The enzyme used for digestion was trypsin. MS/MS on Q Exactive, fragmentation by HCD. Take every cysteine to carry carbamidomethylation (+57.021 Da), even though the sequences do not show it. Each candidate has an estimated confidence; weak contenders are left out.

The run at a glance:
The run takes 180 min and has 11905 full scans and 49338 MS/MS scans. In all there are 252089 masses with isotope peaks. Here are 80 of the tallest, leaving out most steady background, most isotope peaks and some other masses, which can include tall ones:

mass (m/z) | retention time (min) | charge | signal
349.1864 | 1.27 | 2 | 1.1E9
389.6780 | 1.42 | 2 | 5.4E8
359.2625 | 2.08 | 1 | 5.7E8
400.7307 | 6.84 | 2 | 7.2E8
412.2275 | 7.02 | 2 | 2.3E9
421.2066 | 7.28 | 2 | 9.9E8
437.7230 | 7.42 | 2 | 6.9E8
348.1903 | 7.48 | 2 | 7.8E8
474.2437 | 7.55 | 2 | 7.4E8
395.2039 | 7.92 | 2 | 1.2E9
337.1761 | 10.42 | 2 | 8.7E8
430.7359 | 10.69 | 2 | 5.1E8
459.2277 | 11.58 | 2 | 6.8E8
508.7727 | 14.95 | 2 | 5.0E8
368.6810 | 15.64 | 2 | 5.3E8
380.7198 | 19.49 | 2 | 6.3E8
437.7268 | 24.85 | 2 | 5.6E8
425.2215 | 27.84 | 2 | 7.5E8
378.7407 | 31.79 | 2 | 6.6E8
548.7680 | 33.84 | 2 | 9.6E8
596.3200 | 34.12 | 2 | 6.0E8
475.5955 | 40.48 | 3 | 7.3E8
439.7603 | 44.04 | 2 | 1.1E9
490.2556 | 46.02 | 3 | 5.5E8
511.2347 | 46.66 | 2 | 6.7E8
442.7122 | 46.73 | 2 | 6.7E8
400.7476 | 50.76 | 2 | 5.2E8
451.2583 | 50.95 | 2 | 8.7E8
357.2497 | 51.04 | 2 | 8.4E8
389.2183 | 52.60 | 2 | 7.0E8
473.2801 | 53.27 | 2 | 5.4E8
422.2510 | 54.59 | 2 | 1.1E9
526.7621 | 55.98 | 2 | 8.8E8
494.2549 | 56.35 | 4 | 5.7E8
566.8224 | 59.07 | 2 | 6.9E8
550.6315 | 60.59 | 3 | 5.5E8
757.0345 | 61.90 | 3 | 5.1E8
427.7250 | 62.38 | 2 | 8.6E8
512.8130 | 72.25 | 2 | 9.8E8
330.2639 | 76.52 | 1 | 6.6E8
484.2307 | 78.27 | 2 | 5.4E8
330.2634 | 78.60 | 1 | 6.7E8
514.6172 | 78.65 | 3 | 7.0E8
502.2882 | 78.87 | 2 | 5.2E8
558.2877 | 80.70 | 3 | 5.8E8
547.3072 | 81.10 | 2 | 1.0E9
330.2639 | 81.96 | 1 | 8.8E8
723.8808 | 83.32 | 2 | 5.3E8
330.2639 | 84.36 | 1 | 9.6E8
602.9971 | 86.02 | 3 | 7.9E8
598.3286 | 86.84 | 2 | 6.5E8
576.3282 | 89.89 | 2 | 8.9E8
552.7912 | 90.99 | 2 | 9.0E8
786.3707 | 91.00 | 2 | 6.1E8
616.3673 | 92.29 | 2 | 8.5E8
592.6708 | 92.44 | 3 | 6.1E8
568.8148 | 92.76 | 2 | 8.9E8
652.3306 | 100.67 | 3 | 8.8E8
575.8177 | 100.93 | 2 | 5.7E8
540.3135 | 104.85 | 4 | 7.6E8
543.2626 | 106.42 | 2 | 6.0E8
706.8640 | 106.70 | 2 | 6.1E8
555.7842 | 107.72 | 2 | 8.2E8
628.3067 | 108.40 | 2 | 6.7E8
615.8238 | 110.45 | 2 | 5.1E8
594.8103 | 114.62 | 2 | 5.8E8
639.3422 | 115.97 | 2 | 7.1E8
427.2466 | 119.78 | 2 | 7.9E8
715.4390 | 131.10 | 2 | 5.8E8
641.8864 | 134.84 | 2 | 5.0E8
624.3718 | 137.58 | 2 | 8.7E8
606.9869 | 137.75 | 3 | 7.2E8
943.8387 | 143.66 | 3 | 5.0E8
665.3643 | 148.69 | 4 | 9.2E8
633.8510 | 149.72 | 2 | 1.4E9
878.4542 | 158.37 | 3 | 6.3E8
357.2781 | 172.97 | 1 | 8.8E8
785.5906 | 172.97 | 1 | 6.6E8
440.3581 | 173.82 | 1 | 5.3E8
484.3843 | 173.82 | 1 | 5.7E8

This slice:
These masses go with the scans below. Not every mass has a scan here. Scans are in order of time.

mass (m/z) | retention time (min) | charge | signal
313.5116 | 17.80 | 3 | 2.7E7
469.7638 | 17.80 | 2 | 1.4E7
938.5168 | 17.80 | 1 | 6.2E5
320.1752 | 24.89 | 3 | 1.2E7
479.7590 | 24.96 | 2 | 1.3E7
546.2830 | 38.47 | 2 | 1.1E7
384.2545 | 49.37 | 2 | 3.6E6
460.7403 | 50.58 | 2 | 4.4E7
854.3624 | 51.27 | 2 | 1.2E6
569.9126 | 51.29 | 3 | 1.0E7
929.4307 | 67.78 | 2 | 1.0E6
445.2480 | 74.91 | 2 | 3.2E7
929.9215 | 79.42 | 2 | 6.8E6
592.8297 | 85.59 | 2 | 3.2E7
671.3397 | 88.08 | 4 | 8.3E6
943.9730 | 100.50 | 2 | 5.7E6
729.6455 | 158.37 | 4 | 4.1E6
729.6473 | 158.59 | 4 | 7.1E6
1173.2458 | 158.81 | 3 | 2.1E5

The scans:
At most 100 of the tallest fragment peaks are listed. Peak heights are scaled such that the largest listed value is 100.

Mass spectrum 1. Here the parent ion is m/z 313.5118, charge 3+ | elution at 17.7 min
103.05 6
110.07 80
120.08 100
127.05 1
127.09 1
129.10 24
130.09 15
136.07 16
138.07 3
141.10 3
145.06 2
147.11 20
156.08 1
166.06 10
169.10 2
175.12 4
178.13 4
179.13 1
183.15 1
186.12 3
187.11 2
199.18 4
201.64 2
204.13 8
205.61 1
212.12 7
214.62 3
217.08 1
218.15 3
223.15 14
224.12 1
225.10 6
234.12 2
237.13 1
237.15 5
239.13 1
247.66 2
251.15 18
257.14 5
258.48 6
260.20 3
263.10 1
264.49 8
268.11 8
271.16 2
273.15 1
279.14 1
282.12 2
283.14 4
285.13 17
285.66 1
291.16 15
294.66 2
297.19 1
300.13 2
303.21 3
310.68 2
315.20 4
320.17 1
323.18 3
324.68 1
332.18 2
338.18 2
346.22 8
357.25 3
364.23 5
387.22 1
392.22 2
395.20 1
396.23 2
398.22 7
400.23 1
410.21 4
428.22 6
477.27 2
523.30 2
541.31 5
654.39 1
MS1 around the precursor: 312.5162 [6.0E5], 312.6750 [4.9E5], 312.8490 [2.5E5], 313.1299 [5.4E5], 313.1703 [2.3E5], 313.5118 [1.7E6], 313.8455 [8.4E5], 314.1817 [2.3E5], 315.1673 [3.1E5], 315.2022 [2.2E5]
Peptide matches:
  FHILHSGK: firm, 99%
Interpreted peaks: 147.11 (y1), 204.13 (y2), 291.16 (y3), 428.22 (y4), 214.62 (y4^2), 541.31 (y5), 271.16 (y5^2), 654.39 (y6), 396.23 (y7^2), 264.49 (y7^3), 285.13 (b2), 398.22 (b3), 324.68 (b5^2), 129.10 (y1-H2O), 130.09 (y1-NH3), 186.12 (y2-H2O), 187.11 (y2-NH3), 273.15 (y3-H2O), 410.21 (y4-H2O), 205.61 (y4-H2O^2), 523.30 (y5-H2O), 387.22 (y7-H2O^2), 257.14 (a2), 127.05 (internal SG-H2O), 145.06 (internal SG), 223.15 (internal HI-CO), 225.10 (internal HS), 251.15 (internal HI), 282.12 (internal HSG), 320.17 (internal LHS-H2O), 338.18 (internal LHS), 364.23 (internal HIL), 395.20 (internal LHSG), 110.07 (Imm-H), 120.08 (Imm-F)

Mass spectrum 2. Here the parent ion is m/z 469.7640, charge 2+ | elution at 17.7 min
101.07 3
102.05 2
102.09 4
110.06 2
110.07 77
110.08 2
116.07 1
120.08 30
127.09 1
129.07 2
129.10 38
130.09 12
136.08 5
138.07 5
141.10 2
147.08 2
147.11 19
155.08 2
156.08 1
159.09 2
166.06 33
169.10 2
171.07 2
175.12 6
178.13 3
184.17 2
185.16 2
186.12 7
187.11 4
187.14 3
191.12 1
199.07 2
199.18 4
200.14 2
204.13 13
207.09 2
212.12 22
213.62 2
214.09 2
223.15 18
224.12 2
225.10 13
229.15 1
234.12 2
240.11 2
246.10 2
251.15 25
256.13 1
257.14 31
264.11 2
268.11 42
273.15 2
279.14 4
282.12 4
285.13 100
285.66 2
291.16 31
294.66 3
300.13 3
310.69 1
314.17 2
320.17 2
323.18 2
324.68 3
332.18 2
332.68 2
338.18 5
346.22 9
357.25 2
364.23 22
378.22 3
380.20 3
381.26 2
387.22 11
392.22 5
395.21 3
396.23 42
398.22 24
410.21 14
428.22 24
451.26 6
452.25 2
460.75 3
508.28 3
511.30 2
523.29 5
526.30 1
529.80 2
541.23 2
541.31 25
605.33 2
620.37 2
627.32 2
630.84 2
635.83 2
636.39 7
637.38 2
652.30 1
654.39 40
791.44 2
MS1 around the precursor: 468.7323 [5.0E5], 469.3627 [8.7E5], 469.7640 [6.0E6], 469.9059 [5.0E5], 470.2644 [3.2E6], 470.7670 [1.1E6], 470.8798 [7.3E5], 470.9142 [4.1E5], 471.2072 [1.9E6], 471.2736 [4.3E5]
The same neutral mass as scan 1, at another charge and at about the same time. The peaks in common include that scan's b5^2, y1, y2, y3, y4, y5, y6 and y7^2.
Peptide matches:
  FHILHSGK: firm, 99%
Interpreted peaks: 147.11 (y1), 204.13 (y2), 291.16 (y3), 428.22 (y4), 541.31 (y5), 654.39 (y6), 396.23 (y7^2), 285.13 (b2), 398.22 (b3), 511.30 (b4), 324.68 (b5^2), 129.10 (y1-H2O), 130.09 (y1-NH3), 186.12 (y2-H2O), 187.11 (y2-NH3), 273.15 (y3-H2O), 410.21 (y4-H2O), 523.29 (y5-H2O), 387.22 (y7-H2O^2), 380.20 (b3-H2O), 257.14 (a2), 460.75 (precursor-H2O^2), 207.09 (internal HS-H2O), 223.15 (internal HI-CO), 225.10 (internal HS), 251.15 (internal HI), 264.11 (internal HSG-H2O), 282.12 (internal HSG), 320.17 (internal LHS-H2O), 338.18 (internal LHS), 364.23 (internal HIL), 451.26 (internal ILHS), 110.07 (Imm-H), 120.08 (Imm-F)

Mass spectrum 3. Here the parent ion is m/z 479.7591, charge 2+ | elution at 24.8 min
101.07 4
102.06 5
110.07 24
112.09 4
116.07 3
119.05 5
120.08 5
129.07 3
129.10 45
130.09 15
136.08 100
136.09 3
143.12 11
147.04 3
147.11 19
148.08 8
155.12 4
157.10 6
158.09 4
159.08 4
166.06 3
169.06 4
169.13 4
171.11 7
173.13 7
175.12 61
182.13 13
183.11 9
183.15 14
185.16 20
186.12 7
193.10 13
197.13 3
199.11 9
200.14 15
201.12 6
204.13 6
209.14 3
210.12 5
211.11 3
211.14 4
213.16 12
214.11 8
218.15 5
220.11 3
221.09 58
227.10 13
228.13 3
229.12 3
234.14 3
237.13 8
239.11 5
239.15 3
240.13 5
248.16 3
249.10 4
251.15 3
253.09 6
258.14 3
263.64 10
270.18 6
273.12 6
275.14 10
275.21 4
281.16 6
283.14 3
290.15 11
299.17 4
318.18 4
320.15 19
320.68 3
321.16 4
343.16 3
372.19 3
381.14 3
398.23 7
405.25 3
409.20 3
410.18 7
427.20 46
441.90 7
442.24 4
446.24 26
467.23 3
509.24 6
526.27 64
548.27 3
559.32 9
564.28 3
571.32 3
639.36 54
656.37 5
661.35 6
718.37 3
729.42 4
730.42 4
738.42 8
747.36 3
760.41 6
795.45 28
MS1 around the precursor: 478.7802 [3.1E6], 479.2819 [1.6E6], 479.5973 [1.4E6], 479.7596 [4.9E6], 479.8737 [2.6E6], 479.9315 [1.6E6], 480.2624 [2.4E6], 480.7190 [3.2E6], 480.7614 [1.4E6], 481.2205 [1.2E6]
Peptide matches:
  YGVIVHDR: firm, 99%
Interpreted peaks: 175.12 (y1), 290.15 (y2), 427.20 (y3), 526.27 (y4), 263.64 (y4^2), 639.36 (y5), 738.42 (y6), 795.45 (y7), 398.23 (y7^2), 221.09 (b2), 158.09 (y1-NH3), 273.12 (y2-NH3), 409.20 (y3-H2O), 410.18 (y3-NH3), 509.24 (y4-NH3), 193.10 (a2), 129.10 (internal GV-CO), 157.10 (internal GV), 185.16 (internal VI-CO), 209.14 (internal VH-CO), 213.16 (internal VI), 237.13 (internal VH), 253.09 (internal HD), 270.18 (internal GVI), 110.07 (Imm-H), 112.09 (Imm-R-NH3), 136.08 (Imm-Y)

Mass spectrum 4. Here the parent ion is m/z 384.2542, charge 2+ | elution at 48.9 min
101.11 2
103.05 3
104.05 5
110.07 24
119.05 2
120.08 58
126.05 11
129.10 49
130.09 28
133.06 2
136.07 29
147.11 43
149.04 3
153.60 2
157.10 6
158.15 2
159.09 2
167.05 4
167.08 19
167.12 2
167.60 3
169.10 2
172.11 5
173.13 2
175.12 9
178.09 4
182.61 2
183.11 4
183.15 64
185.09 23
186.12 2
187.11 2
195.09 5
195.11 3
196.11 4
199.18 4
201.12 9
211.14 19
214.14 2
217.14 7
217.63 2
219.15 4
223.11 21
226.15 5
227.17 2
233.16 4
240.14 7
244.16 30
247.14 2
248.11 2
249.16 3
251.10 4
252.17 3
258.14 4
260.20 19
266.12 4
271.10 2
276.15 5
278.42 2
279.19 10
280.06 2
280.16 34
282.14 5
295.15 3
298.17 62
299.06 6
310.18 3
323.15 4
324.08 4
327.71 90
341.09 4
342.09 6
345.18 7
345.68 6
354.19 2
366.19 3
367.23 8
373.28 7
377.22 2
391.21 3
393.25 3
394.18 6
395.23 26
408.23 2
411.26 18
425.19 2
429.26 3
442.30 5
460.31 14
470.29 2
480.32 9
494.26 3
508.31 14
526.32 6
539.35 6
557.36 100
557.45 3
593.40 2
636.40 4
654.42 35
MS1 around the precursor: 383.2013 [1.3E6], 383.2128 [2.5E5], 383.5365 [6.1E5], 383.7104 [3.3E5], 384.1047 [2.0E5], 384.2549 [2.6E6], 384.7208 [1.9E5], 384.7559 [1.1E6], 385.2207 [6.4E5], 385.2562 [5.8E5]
Peptide matches:
  LPPSLIK: firm, 99%
Interpreted peaks: 147.11 (y1), 260.20 (y2), 373.28 (y3), 460.31 (y4), 557.36 (y5), 279.19 (y5^2), 654.42 (y6), 327.71 (y6^2), 211.14 (b2), 395.23 (b4), 508.31 (b5), 129.10 (y1-H2O), 130.09 (y1-NH3), 442.30 (y4-H2O), 539.35 (y5-H2O), 636.40 (y6-H2O), 377.22 (b4-H2O), 183.15 (a2), 367.23 (a4), 480.32 (a5), 157.10 (internal PS-CO), 167.08 (internal PS-H2O), 167.12 (internal PP-CO), 173.13 (internal SL-CO), 183.11 (internal SL-H2O), 185.09 (internal PS), 195.11 (internal PP), 199.18 (internal LI-CO), 201.12 (internal SL), 227.17 (internal LI), 280.16 (internal PSL-H2O), 282.14 (internal PPS), 298.17 (internal PSL), 411.26 (internal PSLI), 101.11 (Imm-K)

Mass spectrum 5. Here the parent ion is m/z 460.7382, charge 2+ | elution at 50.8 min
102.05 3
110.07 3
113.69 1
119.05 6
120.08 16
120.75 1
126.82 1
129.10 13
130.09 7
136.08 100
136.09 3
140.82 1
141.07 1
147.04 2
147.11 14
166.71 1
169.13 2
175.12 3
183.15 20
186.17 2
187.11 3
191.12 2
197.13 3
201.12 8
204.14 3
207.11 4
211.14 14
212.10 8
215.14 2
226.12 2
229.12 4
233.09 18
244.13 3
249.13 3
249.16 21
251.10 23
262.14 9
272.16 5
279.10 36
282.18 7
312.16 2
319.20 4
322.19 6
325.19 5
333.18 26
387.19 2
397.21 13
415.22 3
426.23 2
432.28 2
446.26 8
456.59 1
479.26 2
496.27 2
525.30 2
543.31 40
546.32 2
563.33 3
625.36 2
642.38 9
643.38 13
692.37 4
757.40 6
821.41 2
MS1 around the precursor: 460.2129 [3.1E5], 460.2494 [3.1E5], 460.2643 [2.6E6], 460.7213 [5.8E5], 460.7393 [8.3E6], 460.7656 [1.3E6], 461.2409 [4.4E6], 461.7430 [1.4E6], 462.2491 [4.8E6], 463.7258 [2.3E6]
Peptide matches:
  YDVPIADK: firm, 99%
Interpreted peaks: 147.11 (y1), 262.14 (y2), 333.18 (y3), 446.26 (y4), 543.31 (y5), 272.16 (y5^2), 642.38 (y6), 757.40 (y7), 279.10 (b2), 129.10 (y1-H2O), 130.09 (y1-NH3), 244.13 (y2-H2O), 525.30 (y5-H2O), 251.10 (a2), 169.13 (internal VP-CO), 183.15 (internal PI-CO), 197.13 (internal VP), 211.14 (internal PI), 282.18 (internal PIA), 312.16 (internal DVP), 397.21 (internal PIAD), 136.08 (Imm-Y)

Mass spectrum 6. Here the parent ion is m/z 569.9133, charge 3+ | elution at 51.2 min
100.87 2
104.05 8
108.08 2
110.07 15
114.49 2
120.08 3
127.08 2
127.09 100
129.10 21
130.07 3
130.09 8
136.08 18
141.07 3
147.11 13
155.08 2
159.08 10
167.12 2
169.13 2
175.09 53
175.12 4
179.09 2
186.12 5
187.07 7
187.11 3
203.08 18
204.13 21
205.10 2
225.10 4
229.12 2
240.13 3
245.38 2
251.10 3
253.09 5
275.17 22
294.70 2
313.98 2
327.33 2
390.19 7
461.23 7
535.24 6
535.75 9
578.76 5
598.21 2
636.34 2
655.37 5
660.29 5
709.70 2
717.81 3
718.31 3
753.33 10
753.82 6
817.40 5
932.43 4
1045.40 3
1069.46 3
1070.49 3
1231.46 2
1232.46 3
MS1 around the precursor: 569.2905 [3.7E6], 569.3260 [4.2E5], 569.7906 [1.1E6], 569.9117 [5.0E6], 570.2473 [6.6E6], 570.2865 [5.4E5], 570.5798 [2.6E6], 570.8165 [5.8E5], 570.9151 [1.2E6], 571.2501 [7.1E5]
Peptide matches:
  AMADYSHDENLADAGK: firm, 99%
Interpreted peaks: 147.11 (y1), 204.13 (y2), 275.17 (y3), 390.19 (y4), 461.23 (y5), 817.40 (y8), 932.43 (y9), 535.24 (y10^2), 578.76 (y11^2), 660.29 (y12^2), 717.81 (y13^2), 753.33 (y14^2), 203.08 (b2), 129.10 (y1-H2O), 130.09 (y1-NH3), 186.12 (y2-H2O), 187.11 (y2-NH3), 175.09 (a2), 159.08 (internal AD-CO), 187.07 (internal AD), 225.10 (internal SH), 251.10 (internal YS), 253.09 (internal HD), 104.05 (Imm-M), 110.07 (Imm-H), 136.08 (Imm-Y), 718.31 (y13^2 isotope)

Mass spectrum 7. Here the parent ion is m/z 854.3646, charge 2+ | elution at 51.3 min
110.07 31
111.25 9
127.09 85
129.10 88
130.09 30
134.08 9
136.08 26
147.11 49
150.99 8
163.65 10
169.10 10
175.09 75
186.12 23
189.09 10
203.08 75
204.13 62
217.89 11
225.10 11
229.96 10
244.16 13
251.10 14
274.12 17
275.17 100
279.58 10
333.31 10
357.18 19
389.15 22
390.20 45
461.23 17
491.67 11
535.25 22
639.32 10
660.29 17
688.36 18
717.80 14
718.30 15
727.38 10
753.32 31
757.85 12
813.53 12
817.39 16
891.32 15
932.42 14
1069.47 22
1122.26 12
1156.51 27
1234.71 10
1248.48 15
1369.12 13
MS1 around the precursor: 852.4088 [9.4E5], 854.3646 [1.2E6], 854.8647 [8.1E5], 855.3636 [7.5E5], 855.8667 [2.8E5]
The same neutral mass as scan 6, at another charge and at about the same time. The peaks in common include scan 6's y4, y5, y8, y9, y10^2, y12^2, y13^2 and y14^2.
Peptide matches:
  AMADYSHDENLADAGK: firm, 99%
Interpreted peaks: 147.11 (y1), 204.13 (y2), 275.17 (y3), 390.20 (y4), 461.23 (y5), 688.36 (y7), 817.39 (y8), 932.42 (y9), 1069.47 (y10), 535.25 (y10^2), 1156.51 (y11), 660.29 (y12^2), 717.80 (y13^2), 753.32 (y14^2), 203.08 (b2), 274.12 (b3), 389.15 (b4), 891.32 (b8), 129.10 (y1-H2O), 130.09 (y1-NH3), 186.12 (y2-H2O), 175.09 (a2), 225.10 (internal SH), 251.10 (internal YS), 357.18 (internal ENL), 110.07 (Imm-H), 136.08 (Imm-Y), 718.30 (y13^2 isotope)

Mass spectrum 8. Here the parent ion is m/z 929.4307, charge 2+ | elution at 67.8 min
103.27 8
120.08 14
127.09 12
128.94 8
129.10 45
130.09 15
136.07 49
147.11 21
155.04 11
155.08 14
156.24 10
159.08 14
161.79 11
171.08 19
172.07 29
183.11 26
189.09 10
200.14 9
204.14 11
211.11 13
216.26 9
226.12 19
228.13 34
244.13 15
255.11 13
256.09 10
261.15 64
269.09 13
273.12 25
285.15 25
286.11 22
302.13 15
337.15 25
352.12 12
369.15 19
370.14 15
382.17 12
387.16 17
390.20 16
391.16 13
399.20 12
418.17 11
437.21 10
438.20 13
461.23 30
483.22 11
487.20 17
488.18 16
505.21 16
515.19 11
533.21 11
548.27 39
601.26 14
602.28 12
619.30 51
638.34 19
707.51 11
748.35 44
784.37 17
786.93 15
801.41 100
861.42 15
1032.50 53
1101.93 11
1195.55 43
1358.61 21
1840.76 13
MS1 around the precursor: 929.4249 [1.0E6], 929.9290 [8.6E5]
Peptide matches:
  INGNTYYGNIEASAENK: firm, 99%
Interpreted peaks: 147.11 (y1), 261.15 (y2), 390.20 (y3), 461.23 (y4), 548.27 (y5), 619.30 (y6), 748.35 (y7), 861.42 (y8), 1032.50 (y10), 1195.55 (y11), 1358.61 (y12), 228.13 (b2), 285.15 (b3), 399.20 (b4), 129.10 (y1-H2O), 130.09 (y1-NH3), 244.13 (y2-NH3), 602.28 (y6-NH3), 211.11 (b2-NH3), 382.17 (b4-NH3), 483.22 (b5-NH3), 200.14 (a2), 159.08 (internal AS), 172.07 (internal NG), 255.11 (internal GNT-H2O), 273.12 (internal GNT), 286.11 (internal NGN), 387.16 (internal NGNT), 136.07 (Imm-Y)

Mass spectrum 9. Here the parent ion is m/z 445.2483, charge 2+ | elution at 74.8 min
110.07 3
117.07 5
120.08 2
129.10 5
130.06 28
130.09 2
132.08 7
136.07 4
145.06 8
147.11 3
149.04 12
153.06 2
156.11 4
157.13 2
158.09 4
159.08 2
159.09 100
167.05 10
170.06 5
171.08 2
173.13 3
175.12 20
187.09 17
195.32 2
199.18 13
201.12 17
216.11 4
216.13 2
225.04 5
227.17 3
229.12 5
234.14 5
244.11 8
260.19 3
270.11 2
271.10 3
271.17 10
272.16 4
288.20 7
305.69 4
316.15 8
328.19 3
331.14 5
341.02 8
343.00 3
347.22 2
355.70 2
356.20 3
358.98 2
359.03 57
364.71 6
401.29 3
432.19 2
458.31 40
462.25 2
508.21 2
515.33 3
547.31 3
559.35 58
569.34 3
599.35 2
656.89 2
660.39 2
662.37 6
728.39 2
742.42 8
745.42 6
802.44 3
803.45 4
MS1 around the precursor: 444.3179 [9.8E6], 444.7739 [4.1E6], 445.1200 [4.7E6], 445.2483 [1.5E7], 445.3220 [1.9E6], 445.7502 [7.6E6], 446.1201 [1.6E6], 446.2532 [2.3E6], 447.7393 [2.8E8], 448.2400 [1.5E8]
Peptide matches:
  SGWTGILR: firm, 99%
Interpreted peaks: 175.12 (y1), 288.20 (y2), 401.29 (y3), 458.31 (y4), 559.35 (y5), 745.42 (y6), 145.06 (b2), 331.14 (b3), 432.19 (b4), 158.09 (y1-NH3), 271.17 (y2-NH3), 364.71 (y6-NH3^2), 117.07 (a2), 199.18 (internal IL-CO), 216.11 (internal GW-CO), 227.17 (internal IL), 244.11 (internal GW), 272.16 (internal TGI), 159.09 (Imm-W)

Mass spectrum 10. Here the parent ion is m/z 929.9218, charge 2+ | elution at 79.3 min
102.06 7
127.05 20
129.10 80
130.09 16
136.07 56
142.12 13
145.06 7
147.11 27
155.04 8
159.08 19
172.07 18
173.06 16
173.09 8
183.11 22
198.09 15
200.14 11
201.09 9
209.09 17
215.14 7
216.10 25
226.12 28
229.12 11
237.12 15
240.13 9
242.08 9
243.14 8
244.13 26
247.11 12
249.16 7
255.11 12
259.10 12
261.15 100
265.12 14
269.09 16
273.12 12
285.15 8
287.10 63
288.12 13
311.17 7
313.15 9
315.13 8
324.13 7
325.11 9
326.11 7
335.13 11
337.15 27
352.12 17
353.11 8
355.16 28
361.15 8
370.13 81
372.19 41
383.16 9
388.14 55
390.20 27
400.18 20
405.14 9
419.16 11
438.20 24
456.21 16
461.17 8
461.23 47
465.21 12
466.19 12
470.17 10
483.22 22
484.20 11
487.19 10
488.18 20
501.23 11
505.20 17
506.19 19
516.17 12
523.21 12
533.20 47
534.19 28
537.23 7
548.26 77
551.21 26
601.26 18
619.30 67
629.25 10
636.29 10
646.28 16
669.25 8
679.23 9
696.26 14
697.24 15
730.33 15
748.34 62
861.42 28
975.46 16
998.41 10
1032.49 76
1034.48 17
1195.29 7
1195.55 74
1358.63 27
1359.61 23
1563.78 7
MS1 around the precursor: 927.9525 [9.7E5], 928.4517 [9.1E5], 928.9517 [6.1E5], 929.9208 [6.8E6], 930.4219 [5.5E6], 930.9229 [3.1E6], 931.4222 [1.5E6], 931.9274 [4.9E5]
Relative to scan 8, the neutral mass is about 0.98 Da heavier. Shared peaks include that scan's y3, y4, y5, y6, y7, y8, y10 and y11. Shifted by that mass: scan 8's b2 to 229.12, b4 to 400.18.
Peptide matches:
  IN[+0.9840]GNTYYGNIEASAENK: firm, 98%
Interpreted peaks: 147.11 (y1), 261.15 (y2), 390.20 (y3), 461.23 (y4), 548.26 (y5), 619.30 (y6), 748.34 (y7), 861.42 (y8), 975.46 (y9), 1032.49 (y10), 1195.55 (y11), 730.33 (y13^2), 229.12 (b2), 400.18 (b4), 501.23 (b5), 998.41 (b9), 129.10 (y1-H2O), 130.09 (y1-NH3), 243.14 (y2-H2O), 244.13 (y2-NH3), 372.19 (y3-H2O), 383.16 (b4-NH3), 483.22 (b5-H2O), 484.20 (b5-NH3), 646.28 (b6-H2O), 145.06 (internal N[+0.9840]G-CO), 159.08 (internal AS), 172.07 (internal GN), 173.06 (internal N[+0.9840]G), 173.09 (internal EA-CO), 198.09 (internal NT-H2O), 201.09 (internal EA), 216.10 (internal NT), 237.12 (internal TY-CO), 247.11 (internal TY-H2O), 255.11 (internal GNT-H2O), 265.12 (internal TY), 273.12 (internal GNT), 285.15 (internal GNI), 287.10 (internal N[+0.9840]GN), 288.12 (internal EAS), 315.13 (internal AEN), 335.13 (internal YGN), 388.14 (internal N[+0.9840]GNT), 102.06 (Imm-E), 136.07 (Imm-Y)

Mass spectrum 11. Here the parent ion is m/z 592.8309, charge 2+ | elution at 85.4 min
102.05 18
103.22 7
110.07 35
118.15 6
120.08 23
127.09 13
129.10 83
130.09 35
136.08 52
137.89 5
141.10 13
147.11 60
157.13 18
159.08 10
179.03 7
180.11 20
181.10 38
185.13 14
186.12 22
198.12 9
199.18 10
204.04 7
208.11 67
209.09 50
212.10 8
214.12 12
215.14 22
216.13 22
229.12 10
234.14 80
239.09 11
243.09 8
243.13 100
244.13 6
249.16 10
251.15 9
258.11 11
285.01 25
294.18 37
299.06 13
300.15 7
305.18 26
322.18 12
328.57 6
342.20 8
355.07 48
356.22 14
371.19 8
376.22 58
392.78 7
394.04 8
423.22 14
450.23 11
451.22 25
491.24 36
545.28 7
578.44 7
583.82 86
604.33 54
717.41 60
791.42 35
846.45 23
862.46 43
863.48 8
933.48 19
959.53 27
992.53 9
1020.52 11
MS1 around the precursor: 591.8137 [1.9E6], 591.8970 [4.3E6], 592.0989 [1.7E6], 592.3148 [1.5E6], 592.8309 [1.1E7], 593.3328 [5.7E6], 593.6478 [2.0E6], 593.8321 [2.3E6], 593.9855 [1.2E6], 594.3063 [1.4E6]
Peptide matches:
  QPLELLDAASK: firm, 99%
Interpreted peaks: 147.11 (y1), 234.14 (y2), 305.18 (y3), 376.22 (y4), 491.24 (y5), 604.33 (y6), 717.41 (y7), 846.45 (y8), 959.53 (y9), 129.10 (y1-H2O), 130.09 (y1-NH3), 216.13 (y2-H2O), 208.11 (b2-H2O), 209.09 (b2-NH3), 322.18 (b3-NH3), 450.23 (b4-H2O), 451.22 (b4-NH3), 791.42 (b7-H2O), 862.46 (b8-H2O), 1020.52 (b10-H2O), 198.12 (a2), 583.82 (precursor-H2O^2), 159.08 (internal AS), 215.14 (internal LE-CO), 229.12 (internal LD), 243.13 (internal LE), 258.11 (internal DAA), 300.15 (internal LDA), 342.20 (internal LLD), 356.22 (internal LEL), 371.19 (internal LDAA), 102.05 (Imm-E)

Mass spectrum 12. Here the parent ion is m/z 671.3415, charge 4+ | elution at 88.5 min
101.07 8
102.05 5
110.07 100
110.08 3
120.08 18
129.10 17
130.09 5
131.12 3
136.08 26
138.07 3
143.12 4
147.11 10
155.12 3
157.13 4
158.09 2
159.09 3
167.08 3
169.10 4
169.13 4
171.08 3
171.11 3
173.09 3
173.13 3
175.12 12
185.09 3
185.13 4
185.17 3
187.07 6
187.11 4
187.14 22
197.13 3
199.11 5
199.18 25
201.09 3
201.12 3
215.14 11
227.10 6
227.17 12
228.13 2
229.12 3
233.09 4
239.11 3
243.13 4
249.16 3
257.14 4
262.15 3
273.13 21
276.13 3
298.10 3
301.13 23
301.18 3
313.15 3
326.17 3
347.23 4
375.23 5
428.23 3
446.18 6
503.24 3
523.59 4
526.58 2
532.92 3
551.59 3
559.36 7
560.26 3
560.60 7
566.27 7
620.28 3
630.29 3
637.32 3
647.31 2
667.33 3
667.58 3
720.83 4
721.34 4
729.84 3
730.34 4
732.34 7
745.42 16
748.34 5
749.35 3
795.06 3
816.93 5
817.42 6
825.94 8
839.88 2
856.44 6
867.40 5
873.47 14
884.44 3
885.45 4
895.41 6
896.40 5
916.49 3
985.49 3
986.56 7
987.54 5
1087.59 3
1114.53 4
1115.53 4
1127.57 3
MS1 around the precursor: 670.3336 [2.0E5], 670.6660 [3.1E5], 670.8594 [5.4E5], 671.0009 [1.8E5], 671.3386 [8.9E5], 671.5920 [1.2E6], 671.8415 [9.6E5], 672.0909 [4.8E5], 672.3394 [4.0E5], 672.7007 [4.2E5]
Peptide matches:
  HYYGVQFHPEVTHTLQGEALISR: firm, 99%
Interpreted peaks: 175.12 (y1), 262.15 (y2), 375.23 (y3), 559.36 (y5), 745.42 (y7), 873.47 (y8), 986.56 (y9), 1087.59 (y10), 825.94 (y15^2), 301.13 (b2), 620.28 (b5), 748.34 (b6), 895.41 (b7), 729.84 (b12^2), 566.27 (b14^3), 732.34 (b19^3), 158.09 (y1-NH3), 856.44 (y8-NH3), 428.23 (y8-H2O^2), 816.93 (y15-H2O^2), 817.42 (y15-NH3^2), 885.45 (y16-H2O^2), 446.18 (b3-H2O), 730.34 (b6-H2O), 720.83 (b12-H2O^2), 839.88 (b14-H2O^2), 273.13 (a2), 157.13 (internal AL-CO), 173.09 (internal EA-CO), 173.13 (internal VT-CO), 185.13 (internal AL), 187.07 (internal GE), 187.14 (internal TL-CO), 197.13 (internal TL-H2O), 199.11 (internal PE-CO), 199.18 (internal LI-CO), 201.09 (internal EA), 201.12 (internal VT), 215.14 (internal TL), 227.10 (internal PE), 227.17 (internal LI), 228.13 (internal VQ), 229.12 (internal EV), 239.11 (internal TH), 276.13 (internal QF), 326.17 (internal PEV), 101.07 (Imm-Q), 102.05 (Imm-E), 110.07 (Imm-H), 120.08 (Imm-F), 136.08 (Imm-Y)

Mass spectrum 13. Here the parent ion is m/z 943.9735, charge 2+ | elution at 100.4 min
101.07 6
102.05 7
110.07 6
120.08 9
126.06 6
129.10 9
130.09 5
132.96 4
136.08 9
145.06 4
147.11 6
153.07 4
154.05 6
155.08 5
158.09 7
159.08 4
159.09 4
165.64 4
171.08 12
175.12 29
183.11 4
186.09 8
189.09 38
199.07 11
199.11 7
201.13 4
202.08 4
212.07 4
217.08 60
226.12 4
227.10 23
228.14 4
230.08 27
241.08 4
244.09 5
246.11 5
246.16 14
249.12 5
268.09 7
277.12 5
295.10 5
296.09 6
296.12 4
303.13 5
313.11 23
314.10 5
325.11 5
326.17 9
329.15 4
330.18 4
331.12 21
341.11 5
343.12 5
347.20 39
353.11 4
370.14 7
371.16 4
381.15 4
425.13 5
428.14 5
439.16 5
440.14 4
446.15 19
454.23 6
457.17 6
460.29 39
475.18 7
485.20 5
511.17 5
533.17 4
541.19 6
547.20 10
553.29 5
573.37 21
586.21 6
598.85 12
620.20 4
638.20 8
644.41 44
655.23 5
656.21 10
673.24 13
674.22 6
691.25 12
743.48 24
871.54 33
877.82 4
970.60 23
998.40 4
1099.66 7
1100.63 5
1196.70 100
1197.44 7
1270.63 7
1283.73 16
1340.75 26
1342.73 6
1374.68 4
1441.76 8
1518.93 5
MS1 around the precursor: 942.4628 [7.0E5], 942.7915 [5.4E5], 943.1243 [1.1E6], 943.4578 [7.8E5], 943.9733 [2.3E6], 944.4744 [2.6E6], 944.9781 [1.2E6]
Peptide matches:
  SENDTGSPEVQVALLTAR: firm, 99%
Interpreted peaks: 175.12 (y1), 246.16 (y2), 347.20 (y3), 460.29 (y4), 573.37 (y5), 644.41 (y6), 743.48 (y7), 871.54 (y8), 970.60 (y9), 1196.70 (y11), 598.85 (y11^2), 1283.73 (y12), 1340.75 (y13), 217.08 (b2), 331.12 (b3), 446.15 (b4), 547.20 (b5), 691.25 (b7), 158.09 (y1-NH3), 330.18 (y3-NH3), 199.07 (b2-H2O), 313.11 (b3-H2O), 314.10 (b3-NH3), 428.14 (b4-H2O), 586.21 (b6-H2O), 673.24 (b7-H2O), 674.22 (b7-NH3), 998.40 (b10-H2O), 189.09 (a2), 303.13 (a3), 145.06 (internal GS), 159.08 (internal TG), 199.11 (internal PE-CO), 202.08 (internal ND-CO), 227.10 (internal PE), 228.14 (internal VQ), 230.08 (internal ND), 244.09 (internal EN), 246.11 (internal TGS), 326.17 (internal PEV), 371.16 (internal GSPE), 454.23 (internal PEVQ), 101.07 (Imm-Q), 102.05 (Imm-E)

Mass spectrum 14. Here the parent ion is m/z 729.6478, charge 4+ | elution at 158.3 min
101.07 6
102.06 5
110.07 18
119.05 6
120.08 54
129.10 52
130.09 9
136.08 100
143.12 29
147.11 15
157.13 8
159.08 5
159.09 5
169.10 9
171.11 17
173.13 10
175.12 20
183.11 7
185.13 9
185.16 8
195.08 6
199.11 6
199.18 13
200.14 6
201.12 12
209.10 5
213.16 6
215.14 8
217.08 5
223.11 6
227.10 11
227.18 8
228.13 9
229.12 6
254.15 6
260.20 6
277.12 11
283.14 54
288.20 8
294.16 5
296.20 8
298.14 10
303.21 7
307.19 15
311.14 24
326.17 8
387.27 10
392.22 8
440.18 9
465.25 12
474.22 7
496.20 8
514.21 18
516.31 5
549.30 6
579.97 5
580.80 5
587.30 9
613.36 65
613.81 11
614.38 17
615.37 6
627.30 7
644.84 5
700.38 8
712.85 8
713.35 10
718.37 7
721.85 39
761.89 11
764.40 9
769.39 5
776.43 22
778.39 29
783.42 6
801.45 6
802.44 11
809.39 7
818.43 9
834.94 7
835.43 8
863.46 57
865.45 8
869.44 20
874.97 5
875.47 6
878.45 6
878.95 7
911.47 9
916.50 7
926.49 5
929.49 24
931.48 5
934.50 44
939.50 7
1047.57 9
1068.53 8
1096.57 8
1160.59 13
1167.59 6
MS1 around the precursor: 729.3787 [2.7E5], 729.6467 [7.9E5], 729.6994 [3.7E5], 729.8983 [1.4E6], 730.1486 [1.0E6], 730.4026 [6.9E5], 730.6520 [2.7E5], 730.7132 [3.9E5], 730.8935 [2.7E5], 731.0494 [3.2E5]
Peptide matches:
  AHQHLLTQPAETDLLSLLASYPEVLR: firm, 99%
Interpreted peaks: 175.12 (y1), 288.20 (y2), 387.27 (y3), 516.31 (y4), 613.36 (y5), 307.19 (y5^2), 776.43 (y6), 863.46 (y7), 934.50 (y8), 1047.57 (y9), 209.10 (b2), 474.22 (b4), 587.30 (b5), 294.16 (b5^2), 700.38 (b6), 929.49 (b8), 465.25 (b8^2), 549.30 (b10^2), 613.81 (b11^2), 721.85 (b13^2), 778.39 (b14^2), 834.94 (b15^2), 878.45 (b16^2), 783.42 (b7-H2O), 392.22 (b7-H2O^2), 911.47 (b8-H2O), 712.85 (b13-H2O^2), 713.35 (b13-NH3^2), 769.39 (b14-H2O^2), 869.44 (b16-H2O^2), 926.49 (b17-NH3^2), 157.13 (internal LA-CO), 159.08 (internal AS), 169.10 (internal PA), 173.13 (internal LS-CO), 183.11 (internal LS-H2O), 185.13 (internal LA), 185.16 (internal VL-CO), 199.11 (internal PE-CO), 199.18 (internal LL-CO), 201.12 (internal LS), 213.16 (internal VL), 215.14 (internal LT), 217.08 (internal TD), 227.10 (internal PE), 227.18 (internal LL), 229.12 (internal DL), 298.14 (internal PAE), 326.17 (internal PEV), 514.21 (internal PAETD), 627.30 (internal PAETDL), 101.07 (Imm-Q), 102.06 (Imm-E), 110.07 (Imm-H), 136.08 (Imm-Y), 878.95 (b16^2 isotope)

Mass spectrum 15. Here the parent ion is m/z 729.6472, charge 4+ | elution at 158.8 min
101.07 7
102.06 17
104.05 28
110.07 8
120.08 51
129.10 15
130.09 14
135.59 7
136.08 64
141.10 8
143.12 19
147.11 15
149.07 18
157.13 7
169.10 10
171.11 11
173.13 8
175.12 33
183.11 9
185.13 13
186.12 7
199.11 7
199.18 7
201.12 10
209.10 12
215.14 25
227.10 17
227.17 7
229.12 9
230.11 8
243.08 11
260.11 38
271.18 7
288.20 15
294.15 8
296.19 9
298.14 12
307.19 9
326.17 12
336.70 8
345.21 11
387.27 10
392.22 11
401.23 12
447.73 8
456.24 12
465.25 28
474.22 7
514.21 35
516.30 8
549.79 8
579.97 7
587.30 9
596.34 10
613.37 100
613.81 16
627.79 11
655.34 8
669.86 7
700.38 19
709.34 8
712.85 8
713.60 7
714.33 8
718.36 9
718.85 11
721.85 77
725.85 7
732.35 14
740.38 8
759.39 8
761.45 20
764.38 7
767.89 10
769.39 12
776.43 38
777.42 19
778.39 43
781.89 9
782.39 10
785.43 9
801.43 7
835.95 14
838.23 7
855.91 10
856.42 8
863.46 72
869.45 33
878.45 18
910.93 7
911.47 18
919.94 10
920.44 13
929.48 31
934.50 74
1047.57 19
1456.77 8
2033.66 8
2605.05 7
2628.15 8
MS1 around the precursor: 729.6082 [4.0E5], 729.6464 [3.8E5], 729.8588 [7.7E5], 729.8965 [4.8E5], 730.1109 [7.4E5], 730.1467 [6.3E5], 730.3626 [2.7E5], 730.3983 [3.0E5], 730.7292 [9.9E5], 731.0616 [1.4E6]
Same precursor as scan 14. Shared peaks include scan 14's y2, y3, y5, y5^2, y6, y7, y8 and y9.
Peptide matches:
  AHQHLLTQPAETDLLSLLASYPEVLR: firm, 99%
Interpreted peaks: 175.12 (y1), 288.20 (y2), 387.27 (y3), 613.37 (y5), 307.19 (y5^2), 776.43 (y6), 863.46 (y7), 934.50 (y8), 1047.57 (y9), 209.10 (b2), 474.22 (b4), 587.30 (b5), 294.15 (b5^2), 700.38 (b6), 801.43 (b7), 401.23 (b7^2), 929.48 (b8), 465.25 (b8^2), 613.81 (b11^2), 721.85 (b13^2), 778.39 (b14^2), 878.45 (b16^2), 271.18 (y2-NH3), 596.34 (y5-NH3), 759.39 (y6-NH3), 392.22 (b7-H2O^2), 911.47 (b8-H2O), 456.24 (b8-H2O^2), 655.34 (b12-H2O^2), 712.85 (b13-H2O^2), 769.39 (b14-H2O^2), 869.45 (b16-H2O^2), 141.10 (internal PA-CO), 157.13 (internal LA-CO), 169.10 (internal PA), 173.13 (internal LS-CO), 183.11 (internal LS-H2O), 185.13 (internal LA), 199.11 (internal PE-CO), 199.18 (internal LL-CO), 201.12 (internal LS), 215.14 (internal LT), 227.10 (internal PE), 227.17 (internal LL), 229.12 (internal DL), 230.11 (internal TQ), 298.14 (internal PAE), 326.17 (internal PEV), 514.21 (internal PAETD), 101.07 (Imm-Q), 102.06 (Imm-E), 110.07 (Imm-H), 136.08 (Imm-Y)

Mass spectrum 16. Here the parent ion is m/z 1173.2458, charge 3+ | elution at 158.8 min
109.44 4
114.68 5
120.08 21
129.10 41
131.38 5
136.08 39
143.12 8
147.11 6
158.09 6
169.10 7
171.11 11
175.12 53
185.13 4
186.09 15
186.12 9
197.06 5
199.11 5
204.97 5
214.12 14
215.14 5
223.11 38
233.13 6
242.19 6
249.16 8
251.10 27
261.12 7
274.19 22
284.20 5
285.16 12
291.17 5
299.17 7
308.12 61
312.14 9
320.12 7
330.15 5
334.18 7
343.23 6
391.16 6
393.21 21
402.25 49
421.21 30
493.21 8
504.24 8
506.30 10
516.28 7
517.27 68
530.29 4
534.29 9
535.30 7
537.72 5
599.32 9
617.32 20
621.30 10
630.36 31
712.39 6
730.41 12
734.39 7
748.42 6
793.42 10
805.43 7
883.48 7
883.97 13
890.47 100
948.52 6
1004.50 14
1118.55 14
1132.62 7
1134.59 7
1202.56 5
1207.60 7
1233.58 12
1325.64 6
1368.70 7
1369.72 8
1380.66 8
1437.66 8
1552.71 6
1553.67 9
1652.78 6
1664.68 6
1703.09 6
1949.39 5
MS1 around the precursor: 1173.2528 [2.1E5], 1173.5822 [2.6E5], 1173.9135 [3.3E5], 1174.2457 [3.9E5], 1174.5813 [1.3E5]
Peptide matches:
  SYGLITLKPTMYIANVAEDGFDNNPYLDQVR: firm, 99%
Interpreted peaks: 175.12 (y1), 274.19 (y2), 402.25 (y3), 517.27 (y4), 630.36 (y5), 793.42 (y6), 890.47 (y7), 1004.50 (y8), 1118.55 (y9), 1233.58 (y10), 1380.66 (y11), 1437.66 (y12), 1552.71 (y13), 251.10 (b2), 308.12 (b3), 421.21 (b4), 534.29 (b5), 748.42 (b7), 1368.70 (b12), 883.48 (b16^2), 158.09 (y1-NH3), 516.28 (b5-H2O), 617.32 (b6-H2O), 730.41 (b7-H2O), 223.11 (a2), 393.21 (a4), 506.30 (a5), 143.12 (internal GL-CO), 171.11 (internal GL), 185.13 (internal IA), 186.09 (internal AN), 186.12 (internal NV-CO), 199.11 (internal PT), 214.12 (internal NV), 215.14 (internal IT), 233.13 (internal PY-CO), 242.19 (internal LK), 261.12 (internal PY), 284.20 (internal GLI), 285.16 (internal ANV), 299.17 (internal IAN), 312.14 (internal PTM-H2O), 320.12 (internal DGF), 330.15 (internal PTM), 334.18 (internal YGL), 343.23 (internal TLK), 493.21 (internal PTMY), 120.08 (Imm-F), 136.08 (Imm-Y)

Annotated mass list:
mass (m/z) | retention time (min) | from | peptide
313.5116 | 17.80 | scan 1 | FHILHSGK
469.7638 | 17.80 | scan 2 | FHILHSGK
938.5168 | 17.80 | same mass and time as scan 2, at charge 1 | FHILHSGK
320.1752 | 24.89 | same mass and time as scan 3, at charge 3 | YGVIVHDR
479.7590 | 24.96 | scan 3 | YGVIVHDR
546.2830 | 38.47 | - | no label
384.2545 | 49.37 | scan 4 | LPPSLIK
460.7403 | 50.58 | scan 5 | YDVPIADK
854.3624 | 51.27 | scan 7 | AMADYSHDENLADAGK
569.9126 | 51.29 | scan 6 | AMADYSHDENLADAGK
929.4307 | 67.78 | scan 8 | INGNTYYGNIEASAENK
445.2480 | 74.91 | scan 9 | SGWTGILR
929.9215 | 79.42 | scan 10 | IN[+0.9840]GNTYYGNIEASAENK
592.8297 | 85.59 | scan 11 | QPLELLDAASK
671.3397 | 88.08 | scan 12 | HYYGVQFHPEVTHTLQGEALISR
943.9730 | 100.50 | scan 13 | SENDTGSPEVQVALLTAR
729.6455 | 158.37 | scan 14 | AHQHLLTQPAETDLLSLLASYPEVLR
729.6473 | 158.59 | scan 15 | AHQHLLTQPAETDLLSLLASYPEVLR
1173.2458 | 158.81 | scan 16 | SYGLITLKPTMYIANVAEDGFDNNPYLDQVR